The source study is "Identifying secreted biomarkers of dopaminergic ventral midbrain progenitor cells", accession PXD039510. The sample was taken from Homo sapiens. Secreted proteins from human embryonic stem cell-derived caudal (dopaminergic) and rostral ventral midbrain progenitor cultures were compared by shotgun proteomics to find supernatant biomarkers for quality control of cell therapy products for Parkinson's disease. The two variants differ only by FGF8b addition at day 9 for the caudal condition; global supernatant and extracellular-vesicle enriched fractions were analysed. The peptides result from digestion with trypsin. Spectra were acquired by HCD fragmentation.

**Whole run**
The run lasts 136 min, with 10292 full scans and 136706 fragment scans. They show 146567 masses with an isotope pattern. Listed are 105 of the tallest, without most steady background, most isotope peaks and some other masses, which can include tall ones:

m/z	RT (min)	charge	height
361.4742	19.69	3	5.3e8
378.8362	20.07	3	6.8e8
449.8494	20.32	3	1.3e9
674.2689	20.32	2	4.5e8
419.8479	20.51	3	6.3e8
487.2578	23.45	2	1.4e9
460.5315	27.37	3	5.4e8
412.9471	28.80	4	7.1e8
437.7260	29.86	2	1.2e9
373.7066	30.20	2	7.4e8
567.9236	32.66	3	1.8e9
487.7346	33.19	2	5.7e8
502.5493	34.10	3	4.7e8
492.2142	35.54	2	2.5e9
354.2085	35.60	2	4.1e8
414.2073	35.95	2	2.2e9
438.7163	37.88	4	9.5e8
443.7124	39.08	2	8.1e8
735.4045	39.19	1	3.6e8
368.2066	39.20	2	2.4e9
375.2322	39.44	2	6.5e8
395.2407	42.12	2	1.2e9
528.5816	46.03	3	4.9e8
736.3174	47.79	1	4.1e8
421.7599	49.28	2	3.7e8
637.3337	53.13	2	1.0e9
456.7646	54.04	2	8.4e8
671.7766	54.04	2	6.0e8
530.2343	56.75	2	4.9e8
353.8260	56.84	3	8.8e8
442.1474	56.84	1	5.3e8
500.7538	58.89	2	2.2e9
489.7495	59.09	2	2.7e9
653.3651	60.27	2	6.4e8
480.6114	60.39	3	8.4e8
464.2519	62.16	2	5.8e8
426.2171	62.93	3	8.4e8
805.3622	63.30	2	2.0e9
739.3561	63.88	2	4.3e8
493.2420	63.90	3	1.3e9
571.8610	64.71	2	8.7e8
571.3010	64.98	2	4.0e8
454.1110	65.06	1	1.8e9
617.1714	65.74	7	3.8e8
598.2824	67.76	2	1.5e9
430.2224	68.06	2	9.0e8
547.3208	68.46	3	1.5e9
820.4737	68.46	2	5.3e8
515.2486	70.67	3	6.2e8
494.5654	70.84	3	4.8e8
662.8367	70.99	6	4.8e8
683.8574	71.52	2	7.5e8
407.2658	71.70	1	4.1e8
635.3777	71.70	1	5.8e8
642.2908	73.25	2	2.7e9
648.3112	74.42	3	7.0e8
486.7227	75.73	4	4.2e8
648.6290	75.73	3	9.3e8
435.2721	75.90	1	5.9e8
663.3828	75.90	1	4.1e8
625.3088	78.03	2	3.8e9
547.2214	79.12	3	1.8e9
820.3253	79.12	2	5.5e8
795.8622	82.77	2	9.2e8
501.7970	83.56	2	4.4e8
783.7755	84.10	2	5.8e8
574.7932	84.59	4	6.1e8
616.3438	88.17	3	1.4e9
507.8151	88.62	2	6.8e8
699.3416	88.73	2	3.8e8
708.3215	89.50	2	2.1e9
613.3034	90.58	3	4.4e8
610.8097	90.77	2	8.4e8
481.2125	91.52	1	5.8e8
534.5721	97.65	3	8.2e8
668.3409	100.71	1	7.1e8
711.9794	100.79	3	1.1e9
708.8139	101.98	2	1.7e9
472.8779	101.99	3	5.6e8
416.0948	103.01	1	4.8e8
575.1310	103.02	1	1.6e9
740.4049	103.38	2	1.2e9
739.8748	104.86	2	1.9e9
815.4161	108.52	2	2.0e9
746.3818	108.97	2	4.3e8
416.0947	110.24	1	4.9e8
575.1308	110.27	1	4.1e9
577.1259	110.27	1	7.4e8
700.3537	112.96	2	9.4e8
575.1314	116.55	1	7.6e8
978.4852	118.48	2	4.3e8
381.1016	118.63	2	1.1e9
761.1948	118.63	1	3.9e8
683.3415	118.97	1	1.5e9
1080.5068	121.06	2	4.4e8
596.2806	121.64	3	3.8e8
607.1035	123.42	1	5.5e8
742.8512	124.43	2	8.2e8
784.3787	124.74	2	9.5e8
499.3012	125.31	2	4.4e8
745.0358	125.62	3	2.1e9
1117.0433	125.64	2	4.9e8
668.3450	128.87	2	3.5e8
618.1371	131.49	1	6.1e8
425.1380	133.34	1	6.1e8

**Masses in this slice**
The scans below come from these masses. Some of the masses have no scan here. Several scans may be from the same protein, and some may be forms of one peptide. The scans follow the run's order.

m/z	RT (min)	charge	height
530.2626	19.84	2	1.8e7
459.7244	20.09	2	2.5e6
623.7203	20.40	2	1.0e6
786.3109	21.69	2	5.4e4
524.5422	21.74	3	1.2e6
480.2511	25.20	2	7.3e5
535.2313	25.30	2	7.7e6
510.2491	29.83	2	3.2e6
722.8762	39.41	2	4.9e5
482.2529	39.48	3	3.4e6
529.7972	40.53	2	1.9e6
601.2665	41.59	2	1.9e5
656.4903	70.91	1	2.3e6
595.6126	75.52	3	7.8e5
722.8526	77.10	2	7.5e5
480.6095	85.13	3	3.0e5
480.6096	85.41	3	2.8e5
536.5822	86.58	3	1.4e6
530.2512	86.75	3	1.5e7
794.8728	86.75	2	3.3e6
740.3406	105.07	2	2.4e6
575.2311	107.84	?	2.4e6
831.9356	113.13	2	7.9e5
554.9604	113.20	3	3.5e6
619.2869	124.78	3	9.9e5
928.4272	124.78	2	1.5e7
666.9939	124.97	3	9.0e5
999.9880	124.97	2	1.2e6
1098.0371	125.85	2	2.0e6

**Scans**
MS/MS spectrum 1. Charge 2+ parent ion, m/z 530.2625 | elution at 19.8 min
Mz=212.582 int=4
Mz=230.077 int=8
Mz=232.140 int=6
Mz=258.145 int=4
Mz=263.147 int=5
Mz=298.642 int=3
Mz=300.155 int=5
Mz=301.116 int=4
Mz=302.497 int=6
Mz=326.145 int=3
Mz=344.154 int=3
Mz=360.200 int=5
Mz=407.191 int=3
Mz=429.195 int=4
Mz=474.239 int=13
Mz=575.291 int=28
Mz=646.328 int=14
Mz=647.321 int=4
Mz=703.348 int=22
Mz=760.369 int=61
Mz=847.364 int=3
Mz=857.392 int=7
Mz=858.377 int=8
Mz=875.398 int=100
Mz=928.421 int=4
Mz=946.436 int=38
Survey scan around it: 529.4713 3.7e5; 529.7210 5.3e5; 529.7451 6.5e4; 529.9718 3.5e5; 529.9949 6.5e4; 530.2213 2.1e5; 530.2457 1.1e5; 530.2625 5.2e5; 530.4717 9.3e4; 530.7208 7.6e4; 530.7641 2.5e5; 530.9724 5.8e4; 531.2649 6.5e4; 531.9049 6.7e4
Proposed sequence: LADGGATNQGR
Estimated confidence: 99%
Marked peaks: y2 +GR at 232.140, y3 +Q at 360.200, y4 +N at 474.239, y5 +T at 575.291, y6 +A at 646.328, y7 +G at 703.348, y8 +G at 760.369, y9 +D at 875.398, y10 +A at 946.436, b3 +LAD at 300.155, y9-H2O at 857.392, y9-NH3 at 858.377, y9-H2O 2+ at 429.195, y10-H2O at 928.421, int(DGG) at 230.077, int(ADGG) at 301.116

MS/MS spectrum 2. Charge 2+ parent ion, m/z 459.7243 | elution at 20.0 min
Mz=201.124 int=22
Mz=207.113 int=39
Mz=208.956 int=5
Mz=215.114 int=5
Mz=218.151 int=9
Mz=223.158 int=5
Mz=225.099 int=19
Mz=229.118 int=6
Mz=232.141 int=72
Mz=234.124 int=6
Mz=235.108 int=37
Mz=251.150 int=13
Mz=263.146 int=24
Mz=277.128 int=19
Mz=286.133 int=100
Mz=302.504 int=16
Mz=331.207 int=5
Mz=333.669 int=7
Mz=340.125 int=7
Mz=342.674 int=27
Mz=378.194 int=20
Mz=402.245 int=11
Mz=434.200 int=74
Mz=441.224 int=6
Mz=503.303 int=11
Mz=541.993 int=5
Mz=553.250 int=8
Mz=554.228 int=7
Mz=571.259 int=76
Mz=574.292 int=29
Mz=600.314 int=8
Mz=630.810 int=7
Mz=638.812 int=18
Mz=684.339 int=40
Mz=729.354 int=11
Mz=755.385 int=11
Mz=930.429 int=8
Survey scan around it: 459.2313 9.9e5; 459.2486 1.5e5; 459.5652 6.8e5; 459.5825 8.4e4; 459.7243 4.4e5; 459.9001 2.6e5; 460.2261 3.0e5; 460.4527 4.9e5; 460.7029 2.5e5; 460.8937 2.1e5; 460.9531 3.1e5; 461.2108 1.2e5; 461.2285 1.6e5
Proposed sequence: YALHSDGR
Estimated confidence: 98%
Marked peaks: y2 +GR at 232.141, y4 +SD at 434.200, y5 +H at 571.259, y5 2+ at 286.133, y6 +L at 684.339, y6 2+ at 342.674, y7 +A at 755.385, y7 2+ at 378.194, b2 +YA at 235.108, y2-NH3 at 215.114, y5-H2O at 553.250, y5-NH3 at 554.228, y5-H2O 2+ at 277.128, y6-H2O 2+ at 333.669, b4-H2O 2+ at 234.124, a2 at 207.113, int(LH-CO) at 223.158, int(HS) at 225.099, int(LH) at 251.150, int(HSD) at 340.125

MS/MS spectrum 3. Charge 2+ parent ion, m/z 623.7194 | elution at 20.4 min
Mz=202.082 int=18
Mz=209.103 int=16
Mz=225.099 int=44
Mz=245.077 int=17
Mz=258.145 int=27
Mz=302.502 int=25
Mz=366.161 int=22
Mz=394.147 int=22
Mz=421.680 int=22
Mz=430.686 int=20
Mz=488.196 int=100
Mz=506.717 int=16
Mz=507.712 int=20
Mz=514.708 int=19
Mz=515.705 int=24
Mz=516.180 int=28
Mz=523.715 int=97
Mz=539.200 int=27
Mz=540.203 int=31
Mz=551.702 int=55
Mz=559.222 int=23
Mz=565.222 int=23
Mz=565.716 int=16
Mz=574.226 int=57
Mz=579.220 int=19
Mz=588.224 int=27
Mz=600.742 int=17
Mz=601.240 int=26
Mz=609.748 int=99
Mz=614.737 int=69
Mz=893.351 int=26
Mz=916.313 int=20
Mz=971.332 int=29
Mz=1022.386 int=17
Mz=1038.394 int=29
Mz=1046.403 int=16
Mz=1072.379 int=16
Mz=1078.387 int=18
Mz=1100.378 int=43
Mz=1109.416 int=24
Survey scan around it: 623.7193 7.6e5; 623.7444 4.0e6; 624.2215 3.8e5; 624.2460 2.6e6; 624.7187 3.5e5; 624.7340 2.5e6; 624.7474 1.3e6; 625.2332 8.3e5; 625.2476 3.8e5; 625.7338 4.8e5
Proposed sequence: no peptide assigned

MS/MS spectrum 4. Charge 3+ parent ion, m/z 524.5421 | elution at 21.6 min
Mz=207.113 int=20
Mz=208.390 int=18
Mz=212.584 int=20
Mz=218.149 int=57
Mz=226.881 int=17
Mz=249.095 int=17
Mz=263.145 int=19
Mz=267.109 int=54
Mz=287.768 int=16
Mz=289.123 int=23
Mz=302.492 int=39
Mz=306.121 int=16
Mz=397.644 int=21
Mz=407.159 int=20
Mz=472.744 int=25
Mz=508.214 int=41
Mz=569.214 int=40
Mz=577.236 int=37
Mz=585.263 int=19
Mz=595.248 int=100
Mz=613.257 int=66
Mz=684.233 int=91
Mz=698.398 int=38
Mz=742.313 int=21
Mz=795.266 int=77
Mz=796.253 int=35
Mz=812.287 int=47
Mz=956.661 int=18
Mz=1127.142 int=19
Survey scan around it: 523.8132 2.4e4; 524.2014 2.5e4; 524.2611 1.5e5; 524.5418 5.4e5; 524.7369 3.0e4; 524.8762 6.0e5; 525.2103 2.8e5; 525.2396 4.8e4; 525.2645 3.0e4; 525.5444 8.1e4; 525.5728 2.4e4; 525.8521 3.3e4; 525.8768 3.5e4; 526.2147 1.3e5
Proposed sequence: HEGTTSFQDC[Cysteinyl]EAK
Estimated confidence: 85%
Also possible: something else [15%]
Marked peaks: y2 +AK at 218.149, y5 +DC[Cysteinyl]E at 684.233, y6 +Q at 812.287, b2 +HE at 267.109, b6 at 613.257, y6-NH3 at 795.266, y6-H2O 2+ at 397.644, b2-H2O at 249.095, b3-H2O at 306.121, b5-H2O at 508.214, b6-H2O at 595.248, b7-H2O at 742.313, a6 at 585.263

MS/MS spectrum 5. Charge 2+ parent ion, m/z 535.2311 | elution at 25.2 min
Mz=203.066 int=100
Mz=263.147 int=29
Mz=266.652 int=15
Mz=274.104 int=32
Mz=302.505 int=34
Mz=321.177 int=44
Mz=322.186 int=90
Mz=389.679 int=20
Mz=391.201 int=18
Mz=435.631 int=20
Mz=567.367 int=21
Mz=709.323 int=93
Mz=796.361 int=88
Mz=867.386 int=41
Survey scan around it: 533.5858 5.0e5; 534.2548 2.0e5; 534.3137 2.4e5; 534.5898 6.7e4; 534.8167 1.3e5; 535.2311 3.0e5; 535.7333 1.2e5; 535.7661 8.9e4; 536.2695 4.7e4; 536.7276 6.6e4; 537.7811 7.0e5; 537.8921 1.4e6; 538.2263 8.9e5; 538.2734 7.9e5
Proposed sequence: SDASGTNDFR
Estimated confidence: 90%
Marked peaks: y2 +FR at 322.186, y6 at 709.323, y7 +S at 796.361, y8 +A at 867.386, b2 +SD at 203.066, b3 +A at 274.104, y7-H2O 2+ at 389.679

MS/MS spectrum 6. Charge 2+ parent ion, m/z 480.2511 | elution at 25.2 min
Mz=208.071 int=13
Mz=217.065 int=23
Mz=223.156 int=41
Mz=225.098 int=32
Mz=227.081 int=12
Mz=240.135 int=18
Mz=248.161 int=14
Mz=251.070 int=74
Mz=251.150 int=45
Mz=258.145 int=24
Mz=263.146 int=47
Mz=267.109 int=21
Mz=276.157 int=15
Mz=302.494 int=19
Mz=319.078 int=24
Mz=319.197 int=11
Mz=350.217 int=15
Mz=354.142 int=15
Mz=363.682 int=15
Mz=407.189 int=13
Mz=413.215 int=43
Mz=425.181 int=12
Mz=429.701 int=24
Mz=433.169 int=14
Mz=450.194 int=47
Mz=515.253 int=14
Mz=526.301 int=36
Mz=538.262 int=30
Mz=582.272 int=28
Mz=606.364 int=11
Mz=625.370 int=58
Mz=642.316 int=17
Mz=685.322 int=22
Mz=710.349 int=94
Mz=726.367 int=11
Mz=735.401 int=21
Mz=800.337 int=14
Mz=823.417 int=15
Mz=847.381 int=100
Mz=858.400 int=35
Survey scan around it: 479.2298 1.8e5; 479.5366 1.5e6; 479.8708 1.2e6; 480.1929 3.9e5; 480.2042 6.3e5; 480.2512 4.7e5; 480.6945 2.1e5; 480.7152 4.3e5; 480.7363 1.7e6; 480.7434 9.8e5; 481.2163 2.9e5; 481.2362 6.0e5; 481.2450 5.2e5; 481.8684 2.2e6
Proposed sequence: SHEALFQK
Estimated confidence: 80%
Also possible: something else [20%]
Marked peaks: y5 at 606.364, y6 +E at 735.401, b2 +SH at 225.098, b3 +E at 354.142, b4 +A at 425.181, b5 +L at 538.262, b6 +F at 685.322, y2-NH3 at 258.145

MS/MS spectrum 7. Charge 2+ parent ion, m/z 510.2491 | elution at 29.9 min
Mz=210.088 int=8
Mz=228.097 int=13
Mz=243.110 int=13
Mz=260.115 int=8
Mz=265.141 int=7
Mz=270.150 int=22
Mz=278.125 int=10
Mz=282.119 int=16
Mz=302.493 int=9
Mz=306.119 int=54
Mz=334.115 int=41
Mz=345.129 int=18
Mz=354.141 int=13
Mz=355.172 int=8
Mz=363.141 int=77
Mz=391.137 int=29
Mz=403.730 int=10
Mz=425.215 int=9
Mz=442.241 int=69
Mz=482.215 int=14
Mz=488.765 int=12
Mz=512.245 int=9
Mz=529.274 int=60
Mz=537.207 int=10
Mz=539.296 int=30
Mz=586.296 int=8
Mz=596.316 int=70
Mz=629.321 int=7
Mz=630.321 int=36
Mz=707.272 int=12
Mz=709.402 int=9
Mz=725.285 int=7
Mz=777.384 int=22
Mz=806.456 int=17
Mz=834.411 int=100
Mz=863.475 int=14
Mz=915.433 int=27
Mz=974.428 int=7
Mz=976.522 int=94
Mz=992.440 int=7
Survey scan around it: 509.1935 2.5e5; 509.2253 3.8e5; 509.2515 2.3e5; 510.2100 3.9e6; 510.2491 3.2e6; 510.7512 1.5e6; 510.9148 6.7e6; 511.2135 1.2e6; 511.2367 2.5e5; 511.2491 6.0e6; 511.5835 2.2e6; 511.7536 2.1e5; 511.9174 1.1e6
Proposed sequence: NAGFTPQER
Estimated confidence: 99%
Marked peaks: y4 at 529.274, y4 2+ at 265.141, y5 +T at 630.321, y6 +F at 777.384, y7 +G at 834.411, b3 +NAG at 243.110, y4-NH3 at 512.245

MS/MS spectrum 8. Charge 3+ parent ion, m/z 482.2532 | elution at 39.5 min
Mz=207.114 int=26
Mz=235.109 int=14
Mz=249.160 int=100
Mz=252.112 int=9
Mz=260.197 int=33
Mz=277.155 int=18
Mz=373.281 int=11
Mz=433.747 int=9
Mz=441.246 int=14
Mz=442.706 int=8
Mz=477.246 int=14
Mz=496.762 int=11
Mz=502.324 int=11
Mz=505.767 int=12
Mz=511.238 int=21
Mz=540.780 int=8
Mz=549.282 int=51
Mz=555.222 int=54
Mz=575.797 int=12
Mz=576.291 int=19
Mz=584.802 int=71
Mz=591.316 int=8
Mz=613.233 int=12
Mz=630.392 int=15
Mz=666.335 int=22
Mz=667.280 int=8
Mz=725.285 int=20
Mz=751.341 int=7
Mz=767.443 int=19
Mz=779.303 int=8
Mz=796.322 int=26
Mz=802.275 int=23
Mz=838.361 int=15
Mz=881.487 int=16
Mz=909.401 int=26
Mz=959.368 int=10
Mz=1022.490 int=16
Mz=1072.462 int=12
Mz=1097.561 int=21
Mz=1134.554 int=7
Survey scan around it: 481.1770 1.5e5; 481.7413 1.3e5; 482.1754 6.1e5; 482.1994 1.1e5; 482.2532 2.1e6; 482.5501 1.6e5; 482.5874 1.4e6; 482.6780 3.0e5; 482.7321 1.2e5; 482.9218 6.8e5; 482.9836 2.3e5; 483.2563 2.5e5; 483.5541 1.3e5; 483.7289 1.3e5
Proposed sequence: LYASENHQEILK
Estimated confidence: 99%
Marked peaks: y2 +LK at 260.197, y3 +I at 373.281, y4 +E at 502.324, y6 +HQ at 767.443, y7 +N at 881.487, y7 2+ at 441.246, y8 2+ +E at 505.767, y9 +S at 1097.561, y9 2+ at 549.282, y10 2+ +A at 584.802, y11 2+ +Y at 666.335, b2 +LY at 277.155, b9 at 1072.462, y8-H2O 2+ at 496.762, y10-H2O 2+ at 575.797, y10-NH3 2+ at 576.291, a2 at 249.160, int(YA-CO) at 207.114, int(YA) at 235.109

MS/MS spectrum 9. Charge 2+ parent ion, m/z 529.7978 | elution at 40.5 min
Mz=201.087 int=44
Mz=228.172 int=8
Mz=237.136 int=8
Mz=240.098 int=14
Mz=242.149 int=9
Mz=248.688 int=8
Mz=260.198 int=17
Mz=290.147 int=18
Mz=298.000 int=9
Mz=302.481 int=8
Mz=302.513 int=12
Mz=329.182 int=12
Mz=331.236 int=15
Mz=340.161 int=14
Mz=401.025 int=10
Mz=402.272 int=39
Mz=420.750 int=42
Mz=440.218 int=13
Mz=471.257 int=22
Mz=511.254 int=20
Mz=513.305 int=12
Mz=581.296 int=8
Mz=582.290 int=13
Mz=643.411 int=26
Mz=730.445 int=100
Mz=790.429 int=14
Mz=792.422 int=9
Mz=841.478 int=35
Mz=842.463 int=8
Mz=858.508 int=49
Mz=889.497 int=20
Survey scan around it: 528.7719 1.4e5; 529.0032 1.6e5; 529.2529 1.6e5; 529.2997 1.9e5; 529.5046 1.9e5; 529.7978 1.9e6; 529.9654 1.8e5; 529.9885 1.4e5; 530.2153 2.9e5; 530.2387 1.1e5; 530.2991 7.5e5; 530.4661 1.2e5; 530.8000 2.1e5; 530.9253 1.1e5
Proposed sequence: AEQSLQAAIK
Estimated confidence: 99%
Marked peaks: y2 +IK at 260.198, y3 +A at 331.236, y4 +A at 402.272, y6 +LQ at 643.411, y7 +S at 730.445, y8 +Q at 858.508, b2 +AE at 201.087, y5-NH3 at 513.305, y8-NH3 at 841.478, y8-H2O 2+ at 420.750, b5-H2O at 511.254, int(LQ) at 242.149, int(QSL) at 329.182

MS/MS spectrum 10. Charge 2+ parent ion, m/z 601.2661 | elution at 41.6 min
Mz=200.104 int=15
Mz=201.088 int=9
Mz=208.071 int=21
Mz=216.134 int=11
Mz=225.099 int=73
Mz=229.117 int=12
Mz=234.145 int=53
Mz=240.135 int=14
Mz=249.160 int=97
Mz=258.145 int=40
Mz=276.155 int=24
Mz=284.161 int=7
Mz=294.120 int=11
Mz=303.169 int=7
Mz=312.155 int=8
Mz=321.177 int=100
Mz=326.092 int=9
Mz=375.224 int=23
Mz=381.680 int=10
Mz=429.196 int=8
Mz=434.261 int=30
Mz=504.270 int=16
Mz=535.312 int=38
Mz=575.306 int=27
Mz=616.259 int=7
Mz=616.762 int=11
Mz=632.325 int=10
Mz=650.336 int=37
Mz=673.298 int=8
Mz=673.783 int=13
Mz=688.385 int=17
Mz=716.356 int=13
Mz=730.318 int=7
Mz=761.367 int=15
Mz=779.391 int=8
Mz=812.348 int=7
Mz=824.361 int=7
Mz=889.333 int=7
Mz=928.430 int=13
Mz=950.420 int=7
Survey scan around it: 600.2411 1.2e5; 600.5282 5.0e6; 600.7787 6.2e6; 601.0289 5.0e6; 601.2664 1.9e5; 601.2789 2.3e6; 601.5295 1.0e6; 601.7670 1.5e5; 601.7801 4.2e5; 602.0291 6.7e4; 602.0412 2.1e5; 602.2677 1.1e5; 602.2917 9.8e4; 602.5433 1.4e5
Proposed sequence: AQLYIDC[Cysteinyl]EK
Estimated confidence: 25%
Also possible: something else [75%]
Marked peaks: y2 +EK at 276.155, y6 at 889.333, b2 +AQ at 200.104, y2-H2O at 258.145

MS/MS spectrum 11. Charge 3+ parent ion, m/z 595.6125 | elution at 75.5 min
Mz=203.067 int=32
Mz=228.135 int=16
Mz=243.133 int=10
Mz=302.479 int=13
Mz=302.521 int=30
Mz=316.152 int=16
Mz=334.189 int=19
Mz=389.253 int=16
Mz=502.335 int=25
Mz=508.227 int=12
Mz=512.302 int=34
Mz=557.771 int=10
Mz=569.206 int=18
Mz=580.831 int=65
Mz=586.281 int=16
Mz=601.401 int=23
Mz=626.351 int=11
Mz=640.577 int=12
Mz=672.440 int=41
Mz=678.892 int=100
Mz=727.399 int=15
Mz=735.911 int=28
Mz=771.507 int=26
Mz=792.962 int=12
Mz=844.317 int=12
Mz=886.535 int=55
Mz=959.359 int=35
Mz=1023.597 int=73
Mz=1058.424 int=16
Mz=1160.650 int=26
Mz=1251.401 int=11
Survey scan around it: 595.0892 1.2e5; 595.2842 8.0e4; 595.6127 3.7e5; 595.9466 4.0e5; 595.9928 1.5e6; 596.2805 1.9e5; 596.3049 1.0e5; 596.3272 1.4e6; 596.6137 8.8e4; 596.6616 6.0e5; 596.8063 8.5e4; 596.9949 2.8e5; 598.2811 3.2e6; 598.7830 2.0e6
Proposed sequence: VVIEGQTVDFQC[Cysteinyl]EAK
Estimated confidence: 40%
Also possible: something else [60%]
Marked peaks: y4 at 569.206, y7 +DFQ at 959.359, y8 +V at 1058.424, b6 at 626.351, b7 +T at 727.399

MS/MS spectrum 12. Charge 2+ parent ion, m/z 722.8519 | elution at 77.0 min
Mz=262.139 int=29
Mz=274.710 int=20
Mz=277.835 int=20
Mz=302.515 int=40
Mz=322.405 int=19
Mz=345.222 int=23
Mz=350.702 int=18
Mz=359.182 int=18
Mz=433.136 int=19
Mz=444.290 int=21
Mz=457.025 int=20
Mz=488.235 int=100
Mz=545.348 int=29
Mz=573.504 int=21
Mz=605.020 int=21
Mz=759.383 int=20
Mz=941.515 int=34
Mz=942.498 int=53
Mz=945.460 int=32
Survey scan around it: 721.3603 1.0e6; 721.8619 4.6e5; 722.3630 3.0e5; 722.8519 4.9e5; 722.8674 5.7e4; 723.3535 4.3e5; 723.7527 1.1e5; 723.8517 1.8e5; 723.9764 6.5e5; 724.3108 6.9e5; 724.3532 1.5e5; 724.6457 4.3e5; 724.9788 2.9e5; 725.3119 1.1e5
Proposed sequence: TPDSVWTAVPEDK
Estimated confidence: 90%
Marked peaks: y2 +DK at 262.139, y4 +PE at 488.235, y7 +TAV at 759.383, y8 +W at 945.460

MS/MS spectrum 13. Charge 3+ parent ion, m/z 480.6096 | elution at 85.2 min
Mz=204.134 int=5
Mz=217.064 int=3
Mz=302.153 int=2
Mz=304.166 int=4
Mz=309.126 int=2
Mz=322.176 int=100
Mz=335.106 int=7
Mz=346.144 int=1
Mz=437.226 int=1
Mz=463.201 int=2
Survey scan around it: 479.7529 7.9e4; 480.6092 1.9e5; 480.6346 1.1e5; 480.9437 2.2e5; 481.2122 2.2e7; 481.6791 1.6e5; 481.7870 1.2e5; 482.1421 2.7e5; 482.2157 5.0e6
Proposed sequence: unidentified

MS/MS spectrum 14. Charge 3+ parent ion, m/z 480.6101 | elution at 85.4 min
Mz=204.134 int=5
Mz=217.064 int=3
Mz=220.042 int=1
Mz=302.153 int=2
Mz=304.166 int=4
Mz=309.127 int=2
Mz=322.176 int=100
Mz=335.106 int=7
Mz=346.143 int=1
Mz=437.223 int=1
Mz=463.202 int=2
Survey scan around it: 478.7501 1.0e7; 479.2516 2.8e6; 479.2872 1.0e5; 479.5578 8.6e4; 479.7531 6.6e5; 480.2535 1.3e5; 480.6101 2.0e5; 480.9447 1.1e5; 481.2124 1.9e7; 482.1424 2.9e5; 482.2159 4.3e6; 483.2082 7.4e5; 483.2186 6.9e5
Proposed sequence: no confident match

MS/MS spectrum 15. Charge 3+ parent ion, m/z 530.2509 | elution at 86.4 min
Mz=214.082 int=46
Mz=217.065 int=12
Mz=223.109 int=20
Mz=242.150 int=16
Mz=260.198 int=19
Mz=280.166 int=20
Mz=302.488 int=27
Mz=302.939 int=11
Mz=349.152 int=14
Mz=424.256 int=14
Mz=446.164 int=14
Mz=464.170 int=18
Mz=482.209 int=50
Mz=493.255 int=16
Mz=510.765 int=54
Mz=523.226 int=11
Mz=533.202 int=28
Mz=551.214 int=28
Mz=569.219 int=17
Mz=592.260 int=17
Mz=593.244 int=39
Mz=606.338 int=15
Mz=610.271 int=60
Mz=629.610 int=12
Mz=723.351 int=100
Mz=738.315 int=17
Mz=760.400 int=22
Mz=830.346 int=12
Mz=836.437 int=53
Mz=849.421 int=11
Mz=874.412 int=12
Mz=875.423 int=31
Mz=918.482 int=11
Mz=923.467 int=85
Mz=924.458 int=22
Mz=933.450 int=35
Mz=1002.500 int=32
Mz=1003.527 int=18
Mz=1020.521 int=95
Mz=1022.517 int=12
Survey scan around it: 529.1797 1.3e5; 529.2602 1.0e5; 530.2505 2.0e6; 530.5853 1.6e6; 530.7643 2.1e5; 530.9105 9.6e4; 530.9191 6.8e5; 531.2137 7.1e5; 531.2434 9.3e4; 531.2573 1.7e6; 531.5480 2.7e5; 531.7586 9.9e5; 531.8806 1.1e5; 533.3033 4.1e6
Proposed sequence: SSGSSYPSLLQC[Cysteinyl]LK
Estimated confidence: 90%
Marked peaks: y2 +LK at 260.198, y3 +C[Cysteinyl] at 482.209, y4 +Q at 610.271, y5 +L at 723.351, y6 +L at 836.437, y7 +S at 923.467, y8 +P at 1020.521, y8 2+ at 510.765, b6 at 569.219, y4-H2O at 592.260, y4-NH3 at 593.244, y8-H2O at 1002.500, b3-H2O at 214.082, b6-H2O at 551.214, int(LQ) at 242.150

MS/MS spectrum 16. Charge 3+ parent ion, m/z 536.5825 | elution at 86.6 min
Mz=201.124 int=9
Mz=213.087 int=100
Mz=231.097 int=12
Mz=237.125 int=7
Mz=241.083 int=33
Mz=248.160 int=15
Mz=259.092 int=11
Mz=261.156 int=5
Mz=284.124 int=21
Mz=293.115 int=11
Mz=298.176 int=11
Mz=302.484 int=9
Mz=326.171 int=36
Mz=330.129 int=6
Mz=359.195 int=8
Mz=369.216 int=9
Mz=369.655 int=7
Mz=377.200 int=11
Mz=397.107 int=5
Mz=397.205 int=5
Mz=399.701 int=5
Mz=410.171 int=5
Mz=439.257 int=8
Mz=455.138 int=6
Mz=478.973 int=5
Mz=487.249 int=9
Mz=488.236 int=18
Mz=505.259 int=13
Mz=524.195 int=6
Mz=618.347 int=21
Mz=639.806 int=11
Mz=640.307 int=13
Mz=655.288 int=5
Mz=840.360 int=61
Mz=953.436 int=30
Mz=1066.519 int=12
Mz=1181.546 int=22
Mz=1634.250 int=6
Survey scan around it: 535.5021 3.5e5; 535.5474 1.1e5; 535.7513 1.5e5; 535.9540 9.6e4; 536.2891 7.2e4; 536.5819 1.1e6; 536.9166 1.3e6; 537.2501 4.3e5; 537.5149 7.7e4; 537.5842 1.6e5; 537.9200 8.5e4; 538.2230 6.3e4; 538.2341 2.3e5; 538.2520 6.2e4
Proposed sequence: EEAPDILC[Cysteinyl]LQETK
Estimated confidence: 90%
Marked peaks: y2 +TK at 248.160, y3 +E at 377.200, y4 +Q at 505.259, y5 +L at 618.347, y6 +C[Cysteinyl] at 840.360, y7 +L at 953.436, y8 +I at 1066.519, y9 +D at 1181.546, y10 2+ +P at 639.806, b2 +EE at 259.092, b3 +A at 330.129, b6 +PDI at 655.288, y3-H2O at 359.195, y4-H2O at 487.249, y4-NH3 at 488.236, b2-H2O at 241.083, b5-H2O at 524.195, a2 at 231.097, int(PD) at 213.087, int(APD) at 284.124, int(PDI) at 326.171, int(APDI) at 397.205, int(PDIL) at 439.257, y10 2+ isotope at 640.307

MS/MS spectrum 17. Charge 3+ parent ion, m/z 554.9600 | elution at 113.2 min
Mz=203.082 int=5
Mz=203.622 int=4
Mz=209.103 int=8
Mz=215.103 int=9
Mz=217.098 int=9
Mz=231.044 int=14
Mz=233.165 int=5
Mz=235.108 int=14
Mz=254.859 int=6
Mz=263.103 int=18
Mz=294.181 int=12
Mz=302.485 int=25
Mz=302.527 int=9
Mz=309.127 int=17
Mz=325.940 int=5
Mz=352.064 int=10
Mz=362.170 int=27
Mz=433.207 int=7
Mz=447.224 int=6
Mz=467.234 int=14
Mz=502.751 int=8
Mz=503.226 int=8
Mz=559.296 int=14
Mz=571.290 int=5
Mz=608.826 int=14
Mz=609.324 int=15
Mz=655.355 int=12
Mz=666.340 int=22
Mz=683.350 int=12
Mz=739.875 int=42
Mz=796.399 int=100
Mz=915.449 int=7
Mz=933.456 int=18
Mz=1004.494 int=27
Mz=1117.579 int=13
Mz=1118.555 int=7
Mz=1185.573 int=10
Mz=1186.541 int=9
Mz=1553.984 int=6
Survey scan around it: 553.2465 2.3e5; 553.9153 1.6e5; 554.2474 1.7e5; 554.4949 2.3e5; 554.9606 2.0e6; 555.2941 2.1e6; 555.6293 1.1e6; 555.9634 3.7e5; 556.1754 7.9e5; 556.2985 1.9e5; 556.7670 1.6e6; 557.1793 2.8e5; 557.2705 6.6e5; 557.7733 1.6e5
Proposed sequence: ALFDVLAHPQNYFK
Estimated confidence: 99%
Marked peaks: y2 +FK at 294.181, y4 +NY at 571.290, y6 +PQ at 796.399, y7 +H at 933.456, y7 2+ at 467.234, y8 +A at 1004.494, y8 2+ at 502.751, y9 +L at 1117.579, y9 2+ at 559.296, y10 2+ +V at 608.826, y11 2+ +D at 666.340, y12 2+ +F at 739.875, b4 at 447.224, int(AH) at 209.103, int(DV) at 215.103, int(FD-CO) at 235.108, int(FD) at 263.103, int(FDV) at 362.170, int(PQNY) at 503.226, y10 2+ isotope at 609.324

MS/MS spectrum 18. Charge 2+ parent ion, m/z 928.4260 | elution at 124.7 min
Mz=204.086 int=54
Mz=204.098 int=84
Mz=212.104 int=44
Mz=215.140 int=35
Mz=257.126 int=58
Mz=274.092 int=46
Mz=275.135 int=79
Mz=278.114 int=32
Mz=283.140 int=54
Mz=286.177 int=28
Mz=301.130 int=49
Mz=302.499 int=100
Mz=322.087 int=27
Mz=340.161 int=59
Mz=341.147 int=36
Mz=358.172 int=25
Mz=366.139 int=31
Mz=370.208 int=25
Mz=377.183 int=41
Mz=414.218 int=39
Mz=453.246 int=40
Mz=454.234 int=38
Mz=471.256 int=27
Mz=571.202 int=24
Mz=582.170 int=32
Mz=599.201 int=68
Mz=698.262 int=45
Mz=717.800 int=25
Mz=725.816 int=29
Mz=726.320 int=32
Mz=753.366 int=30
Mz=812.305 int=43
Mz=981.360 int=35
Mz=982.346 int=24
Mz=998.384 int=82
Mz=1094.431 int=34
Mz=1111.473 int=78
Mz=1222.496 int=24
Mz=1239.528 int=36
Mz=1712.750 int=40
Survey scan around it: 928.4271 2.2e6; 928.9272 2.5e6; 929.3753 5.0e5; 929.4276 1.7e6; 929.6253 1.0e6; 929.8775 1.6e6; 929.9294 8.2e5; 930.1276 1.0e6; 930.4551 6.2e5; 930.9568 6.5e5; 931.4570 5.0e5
Proposed sequence: VC[Cysteinyl]NYVNWIQQTIAAN
Estimated confidence: 90%
Marked peaks: y2 +AN at 204.098, y3 +A at 275.135, b2 +VC[Cysteinyl] at 322.087, b4 +NY at 599.201, b5 +V at 698.262, b6 +N at 812.305, b7 +W at 998.384, b8 +I at 1111.473, b9 +Q at 1239.528, y3-H2O at 257.126, y4-H2O at 370.208, y5-H2O at 471.256, b4-NH3 at 582.170, b7-NH3 at 981.360, b8-NH3 at 1094.431, b9-NH3 at 1222.496, a4 at 571.202, int(TI) at 215.140, int(NY) at 278.114, int(TIA) at 286.177, int(NW) at 301.130, int(QQT-H2O) at 340.161, int(QQT) at 358.172, int(NYV) at 377.183

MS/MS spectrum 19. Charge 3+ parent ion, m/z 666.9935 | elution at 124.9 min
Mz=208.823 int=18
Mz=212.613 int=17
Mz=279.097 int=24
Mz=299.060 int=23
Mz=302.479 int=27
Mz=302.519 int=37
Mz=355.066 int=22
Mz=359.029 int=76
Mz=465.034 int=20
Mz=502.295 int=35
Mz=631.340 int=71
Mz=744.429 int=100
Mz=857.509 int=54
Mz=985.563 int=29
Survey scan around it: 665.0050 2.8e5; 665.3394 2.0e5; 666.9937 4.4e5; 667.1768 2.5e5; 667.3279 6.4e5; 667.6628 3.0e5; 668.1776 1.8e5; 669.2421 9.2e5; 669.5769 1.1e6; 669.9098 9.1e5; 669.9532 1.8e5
Proposed sequence: VTYDEDYQQLIEDIVR
Estimated confidence: 90%
Marked peaks: y4 at 502.295, y5 +E at 631.340, y6 +I at 744.429, y7 +L at 857.509, y8 +Q at 985.563, int(YD) at 279.097

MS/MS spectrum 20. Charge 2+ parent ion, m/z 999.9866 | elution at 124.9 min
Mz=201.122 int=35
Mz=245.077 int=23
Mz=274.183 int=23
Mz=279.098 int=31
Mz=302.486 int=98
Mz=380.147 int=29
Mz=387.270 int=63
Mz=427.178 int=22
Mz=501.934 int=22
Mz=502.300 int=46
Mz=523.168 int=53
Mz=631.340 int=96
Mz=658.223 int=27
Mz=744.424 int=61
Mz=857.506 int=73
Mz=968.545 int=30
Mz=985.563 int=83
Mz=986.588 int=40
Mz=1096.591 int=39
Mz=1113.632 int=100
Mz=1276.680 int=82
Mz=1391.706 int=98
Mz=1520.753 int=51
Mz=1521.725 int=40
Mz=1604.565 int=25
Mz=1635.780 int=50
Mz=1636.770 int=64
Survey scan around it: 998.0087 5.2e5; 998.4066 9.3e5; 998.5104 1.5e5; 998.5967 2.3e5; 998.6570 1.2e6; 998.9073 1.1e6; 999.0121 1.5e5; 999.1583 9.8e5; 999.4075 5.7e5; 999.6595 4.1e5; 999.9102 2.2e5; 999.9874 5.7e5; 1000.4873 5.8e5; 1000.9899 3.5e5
Same neutral mass as scan 19, in a different charge state and at about the same time. Recurring here: that scan's y4, y5, y6, y7 and y8.
Proposed sequence: VTYDEDYQQLIEDIVR
Estimated confidence: 99%
Marked peaks: y2 +VR at 274.183, y3 +I at 387.270, y4 +D at 502.300, y5 +E at 631.340, y6 +I at 744.424, y7 +L at 857.506, y8 +Q at 985.563, y9 +Q at 1113.632, y10 +Y at 1276.680, y11 +D at 1391.706, y12 +E at 1520.753, y13 +D at 1635.780, b2 +VT at 201.122, y8-NH3 at 968.545, y9-NH3 at 1096.591, int(DE) at 245.077, int(YD) at 279.098, int(TYD) at 380.147, int(YDED) at 523.168, y13 isotope at 1636.770

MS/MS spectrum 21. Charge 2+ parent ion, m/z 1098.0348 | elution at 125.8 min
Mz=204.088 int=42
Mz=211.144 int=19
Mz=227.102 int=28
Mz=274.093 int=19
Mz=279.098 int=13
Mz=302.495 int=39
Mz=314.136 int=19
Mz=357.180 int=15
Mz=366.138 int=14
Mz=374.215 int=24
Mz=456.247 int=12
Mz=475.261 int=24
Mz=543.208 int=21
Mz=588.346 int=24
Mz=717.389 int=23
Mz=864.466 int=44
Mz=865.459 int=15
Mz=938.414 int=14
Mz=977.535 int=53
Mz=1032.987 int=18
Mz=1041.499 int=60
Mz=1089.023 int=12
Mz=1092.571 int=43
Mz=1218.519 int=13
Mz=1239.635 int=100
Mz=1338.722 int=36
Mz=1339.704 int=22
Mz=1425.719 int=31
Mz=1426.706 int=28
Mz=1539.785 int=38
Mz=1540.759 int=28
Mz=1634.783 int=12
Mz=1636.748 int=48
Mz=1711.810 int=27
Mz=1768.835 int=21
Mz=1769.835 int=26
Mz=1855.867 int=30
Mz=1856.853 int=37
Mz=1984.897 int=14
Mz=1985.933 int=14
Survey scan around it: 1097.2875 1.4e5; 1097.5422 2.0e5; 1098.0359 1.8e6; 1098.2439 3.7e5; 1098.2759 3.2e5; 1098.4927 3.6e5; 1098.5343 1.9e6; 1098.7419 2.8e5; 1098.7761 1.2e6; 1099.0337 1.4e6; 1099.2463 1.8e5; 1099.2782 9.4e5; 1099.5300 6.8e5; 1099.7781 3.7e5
Proposed sequence: IPESGGDNSVFDIFELTGAAR
Estimated confidence: 99%
Marked peaks: y4 at 374.215, y5 +T at 475.261, y6 +L at 588.346, y7 +E at 717.389, y8 +F at 864.466, y9 +I at 977.535, y10 +D at 1092.571, y11 +F at 1239.635, y12 +V at 1338.722, y13 +S at 1425.719, y14 +N at 1539.785, y16 +GD at 1711.810, y17 +G at 1768.835, y18 +S at 1855.867, y19 +E at 1984.897, y20 2+ +P at 1041.499, b2 +IP at 211.144, b12 at 1218.519, y20-NH3 2+ at 1032.987, b10-H2O at 938.414, parent-H2O 2+ at 1089.023, int(PE) at 227.102, int(PES) at 314.136, int(PESGGD) at 543.208, y17 isotope at 1769.835

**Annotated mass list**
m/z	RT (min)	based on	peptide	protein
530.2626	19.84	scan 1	LADGGATNQGR	LGALS3BP
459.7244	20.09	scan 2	YALHSDGR	SCUBE1
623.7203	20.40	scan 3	unknown	-
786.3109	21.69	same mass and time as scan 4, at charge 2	HEGTTSFQDC[Cysteinyl]EAK	SCUBE1
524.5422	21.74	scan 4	HEGTTSFQDC[Cysteinyl]EAK	SCUBE1
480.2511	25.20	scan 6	SHEALFQK (uncertain)	LGALS3BP, if the peptide is right
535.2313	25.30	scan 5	SDASGTNDFR	PXDN
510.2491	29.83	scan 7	NAGFTPQER	APEX1
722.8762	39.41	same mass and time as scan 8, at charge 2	LYASENHQEILK	SCUBE1 (or a close relative)
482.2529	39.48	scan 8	LYASENHQEILK	SCUBE1 (or a close relative)
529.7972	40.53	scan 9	AEQSLQAAIK	SCUBE1
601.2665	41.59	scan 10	AQLYIDC[Cysteinyl]EK (only a guess)	THBS1, if the peptide is right
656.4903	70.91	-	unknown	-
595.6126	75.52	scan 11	VVIEGQTVDFQC[Cysteinyl]EAK (only a guess)	PXDN, if the peptide is right
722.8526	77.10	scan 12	TPDSVWTAVPEDK	SEMA6D
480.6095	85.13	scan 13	unknown	-
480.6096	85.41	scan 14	unknown	-
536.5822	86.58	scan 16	EEAPDILC[Cysteinyl]LQETK	APEX1
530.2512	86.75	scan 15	SSGSSYPSLLQC[Cysteinyl]LK	Trypsin (P00761) of Sus scrofa, a contaminant
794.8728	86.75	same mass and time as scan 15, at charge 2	SSGSSYPSLLQC[Cysteinyl]LK	Trypsin (P00761) of Sus scrofa, a contaminant
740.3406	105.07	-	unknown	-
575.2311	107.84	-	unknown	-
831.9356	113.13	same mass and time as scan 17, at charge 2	ALFDVLAHPQNYFK	SCUBE1 (or a close relative)
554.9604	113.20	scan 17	ALFDVLAHPQNYFK	SCUBE1 (or a close relative)
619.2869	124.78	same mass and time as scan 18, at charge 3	VC[Cysteinyl]NYVNWIQQTIAAN	Trypsin (P00761) of Sus scrofa, a contaminant
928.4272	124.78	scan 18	VC[Cysteinyl]NYVNWIQQTIAAN	Trypsin (P00761) of Sus scrofa, a contaminant
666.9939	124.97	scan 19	VTYDEDYQQLIEDIVR	SCUBE1
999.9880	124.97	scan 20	VTYDEDYQQLIEDIVR	SCUBE1
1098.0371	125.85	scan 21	IPESGGDNSVFDIFELTGAAR	THBS1

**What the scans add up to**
- Scans 2, 4, 8, 9, 17, 19 and 20: 6 peptides of Signal peptide, CUB and EGF-like domain-containing protein 1 (SCUBE1, Q8IWY4). These scans cover residues 232-239, 574-583, 728-740, 908-923, 927-938 and 945-958 of its 988 residues. 2 of the peptides could also come from a close relative.
- Scans 7 and 16: 2 peptides of DNA repair nuclease/redox regulator APEX1 (APEX1, P27695). These scans cover residues 86-98 and 229-237 of its 318 residues.
- Scans 15 and 18: 2 peptides of Trypsin (P00761, Sus scrofa), a common contaminant. These scans cover residues 134-147 and 217-231 of its 231 residues.